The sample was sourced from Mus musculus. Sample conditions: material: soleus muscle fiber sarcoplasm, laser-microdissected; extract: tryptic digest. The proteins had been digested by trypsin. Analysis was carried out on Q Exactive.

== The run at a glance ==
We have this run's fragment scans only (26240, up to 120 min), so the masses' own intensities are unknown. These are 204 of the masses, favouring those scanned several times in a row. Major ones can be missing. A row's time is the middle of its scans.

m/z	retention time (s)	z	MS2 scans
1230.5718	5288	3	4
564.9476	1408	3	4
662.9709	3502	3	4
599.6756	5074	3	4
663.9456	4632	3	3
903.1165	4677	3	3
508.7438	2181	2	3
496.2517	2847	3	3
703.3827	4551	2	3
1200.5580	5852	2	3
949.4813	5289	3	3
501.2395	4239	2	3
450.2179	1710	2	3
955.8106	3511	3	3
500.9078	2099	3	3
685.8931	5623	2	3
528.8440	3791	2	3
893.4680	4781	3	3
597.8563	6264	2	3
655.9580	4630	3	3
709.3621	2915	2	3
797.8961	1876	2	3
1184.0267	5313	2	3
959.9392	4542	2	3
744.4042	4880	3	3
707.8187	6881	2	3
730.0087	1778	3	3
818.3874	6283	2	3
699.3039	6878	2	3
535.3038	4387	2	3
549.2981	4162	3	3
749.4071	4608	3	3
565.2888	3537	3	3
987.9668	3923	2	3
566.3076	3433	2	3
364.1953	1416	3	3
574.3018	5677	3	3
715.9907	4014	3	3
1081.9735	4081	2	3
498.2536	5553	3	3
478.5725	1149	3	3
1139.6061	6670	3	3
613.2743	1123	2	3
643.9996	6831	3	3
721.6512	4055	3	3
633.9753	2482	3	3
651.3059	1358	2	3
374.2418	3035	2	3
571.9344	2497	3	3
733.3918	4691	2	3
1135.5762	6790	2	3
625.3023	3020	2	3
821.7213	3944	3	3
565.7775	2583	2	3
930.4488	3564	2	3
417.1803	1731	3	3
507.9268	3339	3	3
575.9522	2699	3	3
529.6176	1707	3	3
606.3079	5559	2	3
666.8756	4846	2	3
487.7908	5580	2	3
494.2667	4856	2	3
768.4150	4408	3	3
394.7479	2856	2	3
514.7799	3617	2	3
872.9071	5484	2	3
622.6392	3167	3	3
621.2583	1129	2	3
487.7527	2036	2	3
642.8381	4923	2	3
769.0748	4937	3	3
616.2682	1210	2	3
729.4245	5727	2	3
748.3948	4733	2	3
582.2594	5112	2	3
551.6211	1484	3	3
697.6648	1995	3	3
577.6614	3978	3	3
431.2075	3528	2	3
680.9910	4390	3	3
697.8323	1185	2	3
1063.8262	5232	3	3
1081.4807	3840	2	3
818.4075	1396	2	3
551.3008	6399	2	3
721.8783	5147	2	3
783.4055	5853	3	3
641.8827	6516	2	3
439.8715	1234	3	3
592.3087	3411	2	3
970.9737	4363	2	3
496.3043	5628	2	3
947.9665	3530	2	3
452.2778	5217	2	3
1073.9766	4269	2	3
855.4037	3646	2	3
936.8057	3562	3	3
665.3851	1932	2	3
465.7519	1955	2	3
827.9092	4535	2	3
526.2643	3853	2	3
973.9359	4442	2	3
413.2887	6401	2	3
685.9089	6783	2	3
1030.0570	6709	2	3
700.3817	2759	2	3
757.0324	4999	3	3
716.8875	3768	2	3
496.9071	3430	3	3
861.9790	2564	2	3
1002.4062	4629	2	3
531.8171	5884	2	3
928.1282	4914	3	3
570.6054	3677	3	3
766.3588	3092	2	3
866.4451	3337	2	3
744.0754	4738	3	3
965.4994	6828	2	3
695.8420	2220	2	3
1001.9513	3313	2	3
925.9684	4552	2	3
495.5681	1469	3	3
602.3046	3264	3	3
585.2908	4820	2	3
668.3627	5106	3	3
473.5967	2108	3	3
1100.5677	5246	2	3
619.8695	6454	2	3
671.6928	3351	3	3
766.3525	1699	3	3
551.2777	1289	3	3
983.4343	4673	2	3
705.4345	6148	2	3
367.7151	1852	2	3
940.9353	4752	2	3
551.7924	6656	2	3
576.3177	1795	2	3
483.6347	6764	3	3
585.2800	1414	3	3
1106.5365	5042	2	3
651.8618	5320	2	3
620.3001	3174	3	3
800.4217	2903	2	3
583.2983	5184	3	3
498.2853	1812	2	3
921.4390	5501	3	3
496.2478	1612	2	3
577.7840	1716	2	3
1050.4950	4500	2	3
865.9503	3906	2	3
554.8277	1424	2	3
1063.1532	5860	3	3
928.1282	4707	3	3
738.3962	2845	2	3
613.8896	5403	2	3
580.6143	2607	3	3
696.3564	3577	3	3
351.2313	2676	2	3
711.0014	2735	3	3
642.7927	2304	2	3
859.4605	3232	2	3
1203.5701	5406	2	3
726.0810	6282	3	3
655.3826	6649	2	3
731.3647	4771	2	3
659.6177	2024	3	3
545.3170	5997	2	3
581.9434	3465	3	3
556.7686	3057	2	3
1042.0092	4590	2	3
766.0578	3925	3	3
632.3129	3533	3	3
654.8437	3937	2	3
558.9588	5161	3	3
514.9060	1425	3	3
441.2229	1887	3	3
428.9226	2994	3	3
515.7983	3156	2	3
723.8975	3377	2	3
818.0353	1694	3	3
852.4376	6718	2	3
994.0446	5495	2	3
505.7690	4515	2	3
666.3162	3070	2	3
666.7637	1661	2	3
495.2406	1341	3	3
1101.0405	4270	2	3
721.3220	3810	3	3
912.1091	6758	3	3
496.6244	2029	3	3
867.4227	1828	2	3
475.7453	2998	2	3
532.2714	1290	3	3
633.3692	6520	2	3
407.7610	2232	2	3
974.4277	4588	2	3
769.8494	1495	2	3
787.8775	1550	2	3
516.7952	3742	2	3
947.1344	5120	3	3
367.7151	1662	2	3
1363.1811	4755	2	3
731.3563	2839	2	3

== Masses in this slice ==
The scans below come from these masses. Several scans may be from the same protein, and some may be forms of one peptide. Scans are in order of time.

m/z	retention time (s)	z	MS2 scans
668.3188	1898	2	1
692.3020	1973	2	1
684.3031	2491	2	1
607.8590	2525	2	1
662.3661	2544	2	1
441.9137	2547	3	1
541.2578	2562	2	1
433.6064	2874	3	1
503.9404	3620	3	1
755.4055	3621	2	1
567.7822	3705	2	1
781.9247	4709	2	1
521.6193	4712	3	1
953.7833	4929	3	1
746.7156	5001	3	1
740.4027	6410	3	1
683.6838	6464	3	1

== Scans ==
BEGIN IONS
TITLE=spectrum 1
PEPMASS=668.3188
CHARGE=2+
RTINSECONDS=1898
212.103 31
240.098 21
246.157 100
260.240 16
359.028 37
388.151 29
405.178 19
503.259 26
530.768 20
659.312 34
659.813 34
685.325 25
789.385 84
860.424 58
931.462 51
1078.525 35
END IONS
Fragment assignments: [(240.10, "b2-H2O+"), (246.16, "y2+"), (388.15, "b3-NH3+"), (405.18, "b3+"), (503.26, "y5+"), (530.77, "y11-H2O++"), (659.31, "parent-H2O++"), (659.81, "parent-H2O++ M+1"), (685.33, "y7-NH3+"), (789.39, "y8+"), (860.42, "y9+"), (931.46, "y10+"), (1078.53, "y11+")]
Matches:
#1 QEFAASQAAADAR | 99%
Protein: Mitochondrial import inner membrane translocase subunit TIM16 (Pam16, Q9CQV1)

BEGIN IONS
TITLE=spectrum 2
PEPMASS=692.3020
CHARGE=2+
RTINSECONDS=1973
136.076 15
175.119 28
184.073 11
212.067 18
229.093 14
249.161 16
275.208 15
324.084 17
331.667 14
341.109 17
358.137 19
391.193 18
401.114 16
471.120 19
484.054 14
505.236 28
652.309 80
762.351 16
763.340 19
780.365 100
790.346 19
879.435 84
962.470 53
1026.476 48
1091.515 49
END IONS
Fragment assignments: [(175.12, "y1+"), (212.07, "b2-NH3+"), (229.09, "b2+"), (341.11, "b3-NH3+"), (358.14, "b3+"), (391.19, "y3+"), (505.24, "y4+"), (652.31, "y5+"), (762.35, "y6-H2O+"), (763.34, "y6-NH3+"), (780.37, "y6+"), (879.44, "y7+"), (962.47, "y8-CH4SO+"), (1026.48, "y8+"), (1091.52, "y9-CH4SO+")]
Matches:
#1 NNEM[+15.9949]VQFNTDR | 99%
Protein: Myotilin (Myot, Q9JIF9)

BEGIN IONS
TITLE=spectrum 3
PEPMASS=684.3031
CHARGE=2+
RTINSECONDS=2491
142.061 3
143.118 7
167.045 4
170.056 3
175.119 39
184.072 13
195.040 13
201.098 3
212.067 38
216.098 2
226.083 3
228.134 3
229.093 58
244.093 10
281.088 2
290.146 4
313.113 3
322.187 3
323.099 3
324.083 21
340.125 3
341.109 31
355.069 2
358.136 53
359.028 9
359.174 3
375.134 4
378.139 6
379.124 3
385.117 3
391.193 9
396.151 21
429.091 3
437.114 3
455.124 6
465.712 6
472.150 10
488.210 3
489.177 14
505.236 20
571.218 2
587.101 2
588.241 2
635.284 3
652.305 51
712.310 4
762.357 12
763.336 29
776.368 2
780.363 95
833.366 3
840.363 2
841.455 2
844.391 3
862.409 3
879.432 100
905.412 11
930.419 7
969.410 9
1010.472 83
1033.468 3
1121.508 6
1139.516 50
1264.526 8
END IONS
Relative to scan 2, this peptide measures about 16.00 Da lighter. Shared peaks include that scan's b2+, b3+, y1+, y3+, y4+, y5+, y6+ and y7+. Moved by the same mass: that scan's y8+ to 1010.47.
Fragment assignments: [(175.12, "y1+"), (201.10, "a2+"), (212.07, "b2-NH3+"), (216.10, "int NT"), (226.08, "int NE-H2O"), (228.13, "int VQ"), (229.09, "b2+"), (244.09, "int NE"), (290.15, "y2+"), (340.13, "b3-H2O+"), (341.11, "b3-NH3+"), (358.14, "b3+"), (359.17, "int MVQ"), (375.13, "int NEM"), (391.19, "y3+"), (472.15, "b4-NH3+"), (488.21, "y4-NH3+"), (489.18, "b4+"), (505.24, "y4+"), (571.22, "b5-NH3+"), (588.24, "b5+"), (635.28, "y5-NH3+"), (652.31, "y5+"), (762.36, "y6-H2O+"), (763.34, "y6-NH3+"), (780.36, "y6+"), (862.41, "y7-NH3+"), (879.43, "y7+"), (1010.47, "y8+"), (1121.51, "y9-H2O+"), (1139.52, "y9+")]
Matches:
#1 NNEMVQFNTDR | 99%
Protein: Myotilin (Myot, Q9JIF9)

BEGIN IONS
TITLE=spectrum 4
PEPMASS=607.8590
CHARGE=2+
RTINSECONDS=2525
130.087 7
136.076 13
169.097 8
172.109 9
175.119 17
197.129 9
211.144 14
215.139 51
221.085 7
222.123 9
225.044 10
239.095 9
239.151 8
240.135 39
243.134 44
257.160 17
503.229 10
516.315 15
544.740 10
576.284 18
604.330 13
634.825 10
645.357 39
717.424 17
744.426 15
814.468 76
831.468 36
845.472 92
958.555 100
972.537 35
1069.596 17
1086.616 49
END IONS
Fragment assignments: [(175.12, "y1+"), (197.13, "int IT-H2O"), (215.14, "int IT"), (239.15, "b2-H2O+"), (240.14, "b2-NH3+"), (243.13, "int EL"), (257.16, "b2+"), (516.32, "y4+"), (645.36, "y5+"), (744.43, "y6+"), (845.47, "y7+"), (958.56, "y8+"), (1069.60, "y9-NH3+"), (1086.62, "y9+")]
Matches:
#1 KQITVEELVR | 99%
Protein: Plectin (Plec, Q9QXS1)

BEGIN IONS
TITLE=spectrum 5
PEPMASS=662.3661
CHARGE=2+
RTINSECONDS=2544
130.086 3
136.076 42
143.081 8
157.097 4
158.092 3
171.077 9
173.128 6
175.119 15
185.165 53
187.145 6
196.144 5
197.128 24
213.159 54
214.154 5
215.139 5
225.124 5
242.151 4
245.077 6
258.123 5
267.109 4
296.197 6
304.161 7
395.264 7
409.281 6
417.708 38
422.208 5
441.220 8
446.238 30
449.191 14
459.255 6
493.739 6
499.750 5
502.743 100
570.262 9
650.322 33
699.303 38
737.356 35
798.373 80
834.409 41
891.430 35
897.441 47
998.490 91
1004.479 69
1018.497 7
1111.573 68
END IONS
Fragment assignments: [(158.09, "y1-NH3+"), (175.12, "y1+"), (185.17, "a2+"), (187.15, "int IT-CO"), (197.13, "int IT-H2O"), (213.16, "b2+"), (215.14, "int IT"), (267.11, "int EH"), (304.16, "y2+"), (409.28, "b4-H2O+"), (441.22, "y3+"), (499.75, "y8++"), (570.26, "y4+"), (699.30, "y5+"), (798.37, "y6+"), (897.44, "y7+"), (998.49, "y8+"), (1111.57, "y9+")]
Matches:
#1 IVITVVEEHER | 99%
Protein: Plectin (Plec, Q9QXS1)

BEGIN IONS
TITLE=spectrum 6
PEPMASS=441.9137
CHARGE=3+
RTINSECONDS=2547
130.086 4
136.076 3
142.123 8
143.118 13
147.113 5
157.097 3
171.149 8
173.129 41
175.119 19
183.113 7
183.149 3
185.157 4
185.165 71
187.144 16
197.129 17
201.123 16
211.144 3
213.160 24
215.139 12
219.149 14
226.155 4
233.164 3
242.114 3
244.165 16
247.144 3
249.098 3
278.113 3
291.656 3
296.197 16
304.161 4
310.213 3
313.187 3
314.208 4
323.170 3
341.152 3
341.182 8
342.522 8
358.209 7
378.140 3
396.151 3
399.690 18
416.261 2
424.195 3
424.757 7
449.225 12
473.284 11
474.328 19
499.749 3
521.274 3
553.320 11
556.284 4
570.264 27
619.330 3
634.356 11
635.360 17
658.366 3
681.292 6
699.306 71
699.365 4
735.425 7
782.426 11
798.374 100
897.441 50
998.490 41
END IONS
The same neutral mass as scan 5, in a different charge state and at about the same time. The peaks in common include scan 5's y1+, y2+, y4+, y5+, y6+, y7+, y8+ and y8++.
Fragment assignments: [(173.13, "int TV-CO"), (175.12, "y1+"), (183.11, "int TV-H2O"), (185.17, "a2+"), (187.14, "int IT-CO"), (197.13, "int IT-H2O"), (201.12, "int TV"), (213.16, "b2+"), (215.14, "int IT"), (296.20, "int VIT-H2O"), (304.16, "y2+"), (314.21, "int VIT"), (341.15, "y5-H2O++"), (378.14, "int EEH-H2O"), (396.15, "int EEH"), (399.69, "y6++"), (424.20, "y3-NH3+"), (449.23, "y7++"), (499.75, "y8++"), (570.26, "y4+"), (681.29, "y5-H2O+"), (699.31, "y5+"), (798.37, "y6+"), (897.44, "y7+"), (998.49, "y8+")]
Matches:
#1 IVITVVEEHER | 99%
Protein: Plectin (Plec, Q9QXS1)

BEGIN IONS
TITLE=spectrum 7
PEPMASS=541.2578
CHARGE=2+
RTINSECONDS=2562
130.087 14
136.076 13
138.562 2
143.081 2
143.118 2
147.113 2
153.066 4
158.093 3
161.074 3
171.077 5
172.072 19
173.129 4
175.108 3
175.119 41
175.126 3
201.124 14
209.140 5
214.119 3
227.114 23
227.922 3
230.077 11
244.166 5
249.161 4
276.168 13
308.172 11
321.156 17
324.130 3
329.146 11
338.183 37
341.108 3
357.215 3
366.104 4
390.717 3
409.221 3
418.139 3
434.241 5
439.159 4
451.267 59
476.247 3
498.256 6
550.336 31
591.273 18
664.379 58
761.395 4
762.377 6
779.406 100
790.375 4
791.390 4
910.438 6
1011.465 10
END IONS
Fragment assignments: [(136.08, "immonium Y"), (158.09, "y1-NH3+"), (172.07, "b3+"), (175.12, "y1+"), (214.12, "int NV"), (230.08, "int DN"), (321.16, "y2-NH3+"), (329.15, "int DNV"), (338.18, "y2+"), (418.14, "b5+"), (434.24, "y3-NH3+"), (451.27, "y3+"), (550.34, "y4+"), (664.38, "y5+"), (761.40, "y6-H2O+"), (762.38, "y6-NH3+"), (779.41, "y6+"), (910.44, "y7+")]
Matches:
#1 GGGMDNVLYR | 99%
Protein: Cytochrome c oxidase subunit 7A1, mitochondrial (Cox7a1, P56392)

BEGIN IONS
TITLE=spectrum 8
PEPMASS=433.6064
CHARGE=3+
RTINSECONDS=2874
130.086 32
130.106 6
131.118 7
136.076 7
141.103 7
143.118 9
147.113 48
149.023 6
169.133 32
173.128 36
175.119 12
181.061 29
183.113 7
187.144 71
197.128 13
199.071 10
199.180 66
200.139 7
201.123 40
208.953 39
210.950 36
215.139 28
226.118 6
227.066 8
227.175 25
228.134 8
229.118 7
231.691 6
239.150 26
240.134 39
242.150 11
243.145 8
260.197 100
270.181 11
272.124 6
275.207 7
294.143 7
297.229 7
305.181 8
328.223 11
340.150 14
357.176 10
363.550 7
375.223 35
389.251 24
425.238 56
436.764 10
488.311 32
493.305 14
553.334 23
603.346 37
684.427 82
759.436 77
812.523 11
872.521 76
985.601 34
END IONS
Fragment assignments: [(130.09, "y1-NH3+"), (147.11, "y1+"), (173.13, "a2+"), (183.11, "b2-H2O+"), (201.12, "b2+"), (275.21, "y2+"), (328.22, "int TLL"), (389.25, "y3+"), (436.76, "y7++"), (493.31, "y8++"), (603.35, "y5+"), (759.44, "y6+"), (872.52, "y7+"), (985.60, "y8+")]
Matches:
#1 VTLLIK[+27.9949]DVNKK | 90%
Protein: Myotilin (Myot, Q9JIF9)

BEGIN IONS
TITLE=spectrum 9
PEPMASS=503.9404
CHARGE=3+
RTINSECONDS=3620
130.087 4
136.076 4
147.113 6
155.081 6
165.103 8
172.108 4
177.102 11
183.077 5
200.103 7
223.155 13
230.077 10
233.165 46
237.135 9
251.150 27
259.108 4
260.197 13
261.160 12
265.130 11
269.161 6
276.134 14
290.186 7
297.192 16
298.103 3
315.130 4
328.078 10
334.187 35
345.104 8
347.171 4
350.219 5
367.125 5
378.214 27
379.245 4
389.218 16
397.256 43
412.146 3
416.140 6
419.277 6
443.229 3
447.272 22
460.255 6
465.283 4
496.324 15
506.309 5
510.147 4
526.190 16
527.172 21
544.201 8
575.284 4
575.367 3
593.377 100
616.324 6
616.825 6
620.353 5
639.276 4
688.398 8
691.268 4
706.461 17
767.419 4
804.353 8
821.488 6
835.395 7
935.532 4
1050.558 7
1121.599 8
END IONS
Fragment assignments: [(130.09, "y1-NH3+"), (147.11, "y1+"), (172.11, "int QA-CO"), (200.10, "int QA"), (223.16, "int HL-CO"), (230.08, "int DN"), (233.17, "a2+"), (237.14, "int VH"), (251.15, "int HL"), (260.20, "y2+"), (261.16, "b2+"), (276.13, "int FQ"), (297.19, "y5++"), (315.13, "int QAD"), (334.19, "int PVH"), (345.10, "int DND"), (347.17, "int FQA"), (350.22, "int VHL"), (379.25, "y3-H2O+"), (389.22, "b3+"), (397.26, "y3+"), (416.14, "int ADND"), (443.23, "b4-NH3+"), (447.27, "int LPVH"), (460.26, "b4+"), (496.32, "y4+"), (575.28, "b5+"), (593.38, "y5+"), (616.32, "y11-H2O++"), (616.83, "y11-H2O++ M+1"), (706.46, "y6+"), (804.35, "b7+"), (821.49, "y7+"), (935.53, "y8+"), (1050.56, "y9+"), (1121.60, "y10+")]
Matches:
#1 LFQADNDLPVHLK | 99%
Protein: Cytochrome c oxidase subunit 7A1, mitochondrial (Cox7a1, P56392)

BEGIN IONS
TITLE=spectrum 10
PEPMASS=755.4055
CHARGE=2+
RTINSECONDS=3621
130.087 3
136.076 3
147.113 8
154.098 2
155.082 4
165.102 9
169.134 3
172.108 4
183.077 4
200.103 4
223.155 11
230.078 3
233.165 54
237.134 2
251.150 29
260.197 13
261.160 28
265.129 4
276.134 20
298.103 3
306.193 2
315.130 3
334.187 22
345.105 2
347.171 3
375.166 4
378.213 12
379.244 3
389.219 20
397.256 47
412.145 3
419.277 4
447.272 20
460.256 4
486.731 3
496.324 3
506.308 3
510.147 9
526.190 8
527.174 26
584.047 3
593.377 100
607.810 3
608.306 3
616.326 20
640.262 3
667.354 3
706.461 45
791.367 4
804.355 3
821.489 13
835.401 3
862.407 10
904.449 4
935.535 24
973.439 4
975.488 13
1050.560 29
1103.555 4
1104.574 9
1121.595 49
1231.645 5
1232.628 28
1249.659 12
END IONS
The same neutral mass as scan 9, in a different charge state and at about the same time. The peaks in common include scan 9's y3+, y4+, y5+, y6+, y7+, y8+, y9+ and y10+.
Fragment assignments: [(130.09, "y1-NH3+"), (147.11, "y1+"), (172.11, "int QA-CO"), (200.10, "int QA"), (223.16, "int HL-CO"), (230.08, "int DN"), (233.17, "a2+"), (237.13, "int VH"), (251.15, "int HL"), (260.20, "y2+"), (261.16, "b2+"), (276.13, "int FQ"), (315.13, "int QAD"), (334.19, "int PVH"), (345.11, "int DND"), (347.17, "int FQA"), (379.24, "y3-H2O+"), (389.22, "b3+"), (397.26, "y3+"), (447.27, "int LPVH"), (460.26, "b4+"), (496.32, "y4+"), (593.38, "y5+"), (616.33, "y11-H2O++"), (706.46, "y6+"), (804.36, "b7+"), (821.49, "y7+"), (935.54, "y8+"), (1050.56, "y9+"), (1104.57, "y10-NH3+"), (1121.60, "y10+"), (1231.65, "y11-H2O+"), (1249.66, "y11+")]
Matches:
#1 LFQADNDLPVHLK | 99%
Protein: Cytochrome c oxidase subunit 7A1, mitochondrial (Cox7a1, P56392)

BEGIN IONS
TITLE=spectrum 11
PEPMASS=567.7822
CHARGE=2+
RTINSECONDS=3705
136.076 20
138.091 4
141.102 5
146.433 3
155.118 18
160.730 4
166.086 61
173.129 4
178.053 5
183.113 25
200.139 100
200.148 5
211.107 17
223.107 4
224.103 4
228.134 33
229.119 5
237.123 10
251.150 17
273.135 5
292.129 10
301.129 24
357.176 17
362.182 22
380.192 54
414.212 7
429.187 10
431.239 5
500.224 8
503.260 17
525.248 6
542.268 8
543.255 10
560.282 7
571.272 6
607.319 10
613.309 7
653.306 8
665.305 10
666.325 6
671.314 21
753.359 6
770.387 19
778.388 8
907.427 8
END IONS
Fragment assignments: [(136.08, "immonium Y"), (166.09, "y1+"), (200.14, "a2+"), (211.11, "b2-NH3+"), (228.13, "b2+"), (237.12, "y2+"), (251.15, "int LH"), (273.14, "int HY-CO"), (292.13, "int YQ"), (301.13, "int HY"), (357.18, "b3+"), (362.18, "int ELH-H2O"), (380.19, "int ELH"), (414.21, "int LHY"), (429.19, "int HYQ"), (500.22, "int HYQA"), (542.27, "int LHYQ"), (543.26, "int ELHY"), (607.32, "b5+"), (665.31, "y5+"), (753.36, "b6-NH3+"), (770.39, "b6+"), (778.39, "y6+"), (907.43, "y7+")]
Matches:
#1 NLELHYQAF | 99%
Protein: Plectin (Plec, Q9QXS1)

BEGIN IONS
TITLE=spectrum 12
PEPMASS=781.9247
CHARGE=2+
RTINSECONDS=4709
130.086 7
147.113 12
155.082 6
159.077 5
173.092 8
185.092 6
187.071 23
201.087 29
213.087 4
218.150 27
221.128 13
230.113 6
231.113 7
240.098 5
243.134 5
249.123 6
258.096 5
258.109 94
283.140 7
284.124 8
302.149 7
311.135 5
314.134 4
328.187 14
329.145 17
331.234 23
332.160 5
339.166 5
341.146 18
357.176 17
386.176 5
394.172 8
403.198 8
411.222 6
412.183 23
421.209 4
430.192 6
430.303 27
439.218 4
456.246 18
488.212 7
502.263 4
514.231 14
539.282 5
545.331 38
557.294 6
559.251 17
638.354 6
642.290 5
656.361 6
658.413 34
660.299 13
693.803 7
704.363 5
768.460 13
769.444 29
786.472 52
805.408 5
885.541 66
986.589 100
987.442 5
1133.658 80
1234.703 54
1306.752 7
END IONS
Fragment assignments: [(130.09, "y1-NH3+"), (147.11, "y1+"), (155.08, "int AT-H2O"), (159.08, "int GE-CO"), (173.09, "int AT"), (187.07, "int GE"), (201.09, "int EA"), (218.15, "y2+"), (221.13, "int TF-CO"), (230.11, "a3+"), (231.11, "int TF-H2O"), (240.10, "b3-H2O+"), (249.12, "int TF"), (258.11, "b3+"), (311.14, "b4-H2O+"), (328.19, "int LDV"), (329.15, "b4+"), (331.23, "y3+"), (357.18, "int QLD"), (412.18, "b5-H2O+"), (421.21, "int ATFT"), (430.19, "b5+"), (430.30, "y4+"), (456.25, "int VQLD"), (545.33, "y5+"), (559.25, "b6-H2O+"), (658.41, "y6+"), (660.30, "b7-H2O+"), (768.46, "y7-H2O+"), (769.44, "y7-NH3+"), (786.47, "y7+"), (885.54, "y8+"), (986.59, "y9+"), (1133.66, "y10+"), (1234.70, "y11+")]
Matches:
#1 AGEATFTVQLDVLAK | 99%
Protein: Myotilin (Myot, Q9JIF9)

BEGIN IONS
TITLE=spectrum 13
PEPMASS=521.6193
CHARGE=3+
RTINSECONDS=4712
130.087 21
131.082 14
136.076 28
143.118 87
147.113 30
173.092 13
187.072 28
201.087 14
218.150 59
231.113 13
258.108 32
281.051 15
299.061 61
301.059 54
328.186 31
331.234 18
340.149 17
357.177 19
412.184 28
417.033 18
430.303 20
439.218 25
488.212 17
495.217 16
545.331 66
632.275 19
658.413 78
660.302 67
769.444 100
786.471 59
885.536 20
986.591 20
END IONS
Same neutral mass as scan 12, in a different charge state and at about the same time. Recurring here: scan 12's y2+, y3+, y4+, y5+, y6+, y7+, y8+ and y9+.
Fragment assignments: [(130.09, "y1-NH3+"), (147.11, "y1+"), (173.09, "int AT"), (187.07, "int GE"), (201.09, "int EA"), (218.15, "y2+"), (258.11, "b3+"), (328.19, "int LDV"), (331.23, "y3+"), (357.18, "int QLD"), (412.18, "b5-H2O+"), (430.30, "y4+"), (545.33, "y5+"), (658.41, "y6+"), (660.30, "b7-H2O+"), (769.44, "y7-NH3+"), (786.47, "y7+"), (885.54, "y8+"), (986.59, "y9+")]
Matches:
#1 AGEATFTVQLDVLAK | 99%
Protein: Myotilin (Myot, Q9JIF9)

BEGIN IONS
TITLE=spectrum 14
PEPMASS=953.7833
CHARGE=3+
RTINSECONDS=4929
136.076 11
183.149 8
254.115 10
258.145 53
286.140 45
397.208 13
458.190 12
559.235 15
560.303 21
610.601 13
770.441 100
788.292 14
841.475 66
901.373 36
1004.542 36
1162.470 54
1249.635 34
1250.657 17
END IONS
Fragment assignments: [(136.08, "immonium Y"), (258.15, "a2+"), (286.14, "b2+"), (397.21, "int PIGE"), (458.19, "b4+"), (559.24, "b5+"), (560.30, "y5+"), (770.44, "y7+"), (788.29, "b7-H2O+"), (841.48, "y8+"), (901.37, "b8-H2O+"), (1004.54, "y9+"), (1162.47, "b10+"), (1249.64, "y12+")]
Matches:
#1 [+57.0215]-VEGDTC[+57.0215]SLNEFSITGSTYAPIGEVQK | 40%
Protein: Sarcoplasmic/endoplasmic reticulum calcium ATPase 2 (Atp2a2, O55143), if the peptide is right

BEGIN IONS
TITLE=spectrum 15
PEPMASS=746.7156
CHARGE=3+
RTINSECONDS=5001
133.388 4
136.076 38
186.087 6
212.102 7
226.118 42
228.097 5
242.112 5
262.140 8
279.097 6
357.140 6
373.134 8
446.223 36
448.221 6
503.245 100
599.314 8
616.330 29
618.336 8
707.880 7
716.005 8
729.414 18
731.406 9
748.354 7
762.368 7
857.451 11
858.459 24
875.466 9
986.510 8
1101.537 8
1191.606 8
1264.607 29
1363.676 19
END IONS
Fragment assignments: [(136.08, "immonium Y"), (186.09, "int AGG"), (226.12, "b3-H2O+"), (242.11, "int GPS"), (262.14, "y2+"), (279.10, "int YD"), (357.14, "int GPSD"), (373.13, "int DQE"), (446.22, "y4+"), (503.25, "y5+"), (599.31, "b8+"), (616.33, "y6+"), (729.41, "y7+"), (762.37, "b9+"), (857.45, "b10-H2O+"), (858.46, "y8+"), (875.47, "b10+"), (986.51, "y9+"), (1101.54, "y10+"), (1264.61, "y11+"), (1363.68, "y12+")]
Matches:
#1 GSVAGGAVYLVYDQELLGPSDK | 99%
Protein: MICOS complex subunit MIC13 (Micos13, Q8R404)

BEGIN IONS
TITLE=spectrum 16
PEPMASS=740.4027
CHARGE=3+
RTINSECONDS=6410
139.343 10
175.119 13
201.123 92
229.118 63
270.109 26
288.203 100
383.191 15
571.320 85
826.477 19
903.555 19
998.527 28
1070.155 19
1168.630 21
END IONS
Fragment assignments: [(175.12, "y1+"), (201.12, "a2+"), (229.12, "b2+"), (270.11, "int PGD"), (288.20, "y2+"), (383.19, "int PGDI"), (571.32, "y5+"), (826.48, "y7+"), (998.53, "y9+"), (1168.63, "y11+")]
Matches:
#1 DIVPGDIVEIAVGDK[+27.9949]VPADIR | 40%
Protein: Sarcoplasmic/endoplasmic reticulum calcium ATPase 2 (Atp2a2, O55143), if the peptide is right

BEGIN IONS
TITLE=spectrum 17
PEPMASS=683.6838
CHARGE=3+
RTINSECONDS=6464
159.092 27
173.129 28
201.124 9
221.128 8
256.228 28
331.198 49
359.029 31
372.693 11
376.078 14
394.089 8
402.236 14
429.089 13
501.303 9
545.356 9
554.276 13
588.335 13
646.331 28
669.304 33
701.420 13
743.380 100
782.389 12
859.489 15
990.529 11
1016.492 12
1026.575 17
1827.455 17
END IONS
Fragment assignments: [(159.09, "immonium W"), (331.20, "y3+"), (402.24, "y4+"), (501.30, "y5+"), (588.34, "y6+"), (701.42, "y7+"), (859.49, "y9+"), (990.53, "y10+")]
Matches:
#1 DSWNSGIISVMSALSVAPSK | 90%
Protein: MICOS complex subunit MIC13 (Micos13, Q8R404)

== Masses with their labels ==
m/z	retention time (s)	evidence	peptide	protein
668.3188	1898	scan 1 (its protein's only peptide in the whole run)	QEFAASQAAADAR	Pam16 (rests on one peptide)
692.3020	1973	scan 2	NNEM[+15.9949]VQFNTDR	Myot
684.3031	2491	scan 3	NNEMVQFNTDR	Myot
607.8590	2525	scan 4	KQITVEELVR	Plec
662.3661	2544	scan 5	IVITVVEEHER	Plec
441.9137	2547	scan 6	IVITVVEEHER	Plec
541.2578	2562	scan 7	GGGMDNVLYR	Cox7a1
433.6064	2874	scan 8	VTLLIK[+27.9949]DVNKK	Myot
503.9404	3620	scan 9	LFQADNDLPVHLK	Cox7a1
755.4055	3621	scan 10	LFQADNDLPVHLK	Cox7a1
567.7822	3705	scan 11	NLELHYQAF	Plec
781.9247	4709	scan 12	AGEATFTVQLDVLAK	Myot
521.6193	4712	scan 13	AGEATFTVQLDVLAK	Myot
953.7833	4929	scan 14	[+57.0215]-VEGDTC[+57.0215]SLNEFSITGSTYAPIGEVQK (only a guess)	Atp2a2, if the peptide is right
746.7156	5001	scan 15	GSVAGGAVYLVYDQELLGPSDK	Micos13
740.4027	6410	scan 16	DIVPGDIVEIAVGDK[+27.9949]VPADIR (only a guess)	Atp2a2, if the peptide is right
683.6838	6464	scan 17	DSWNSGIISVMSALSVAPSK	Micos13

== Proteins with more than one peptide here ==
- Scans 2, 3, 8, 12 and 13: 3 peptides of Myotilin (Myot, Q9JIF9). These scans cover residues 327-341, 383-393 and 404-414 of its 496 residues.
- Scans 4, 5, 6 and 11: 3 peptides of Plectin (Plec, Q9QXS1). These scans cover residues 1073-1081, 3102-3112 and 4034-4043 of its 4691 residues.
- Scans 7, 9 and 10: 2 peptides of Cytochrome c oxidase subunit 7A1, mitochondrial (Cox7a1, P56392). These scans cover residues 32-54 of its 80 residues.
- Scans 15 and 17: 2 peptides of MICOS complex subunit MIC13 (Micos13, Q8R404). These scans cover residues 15-36 and 83-102 of its 119 residues.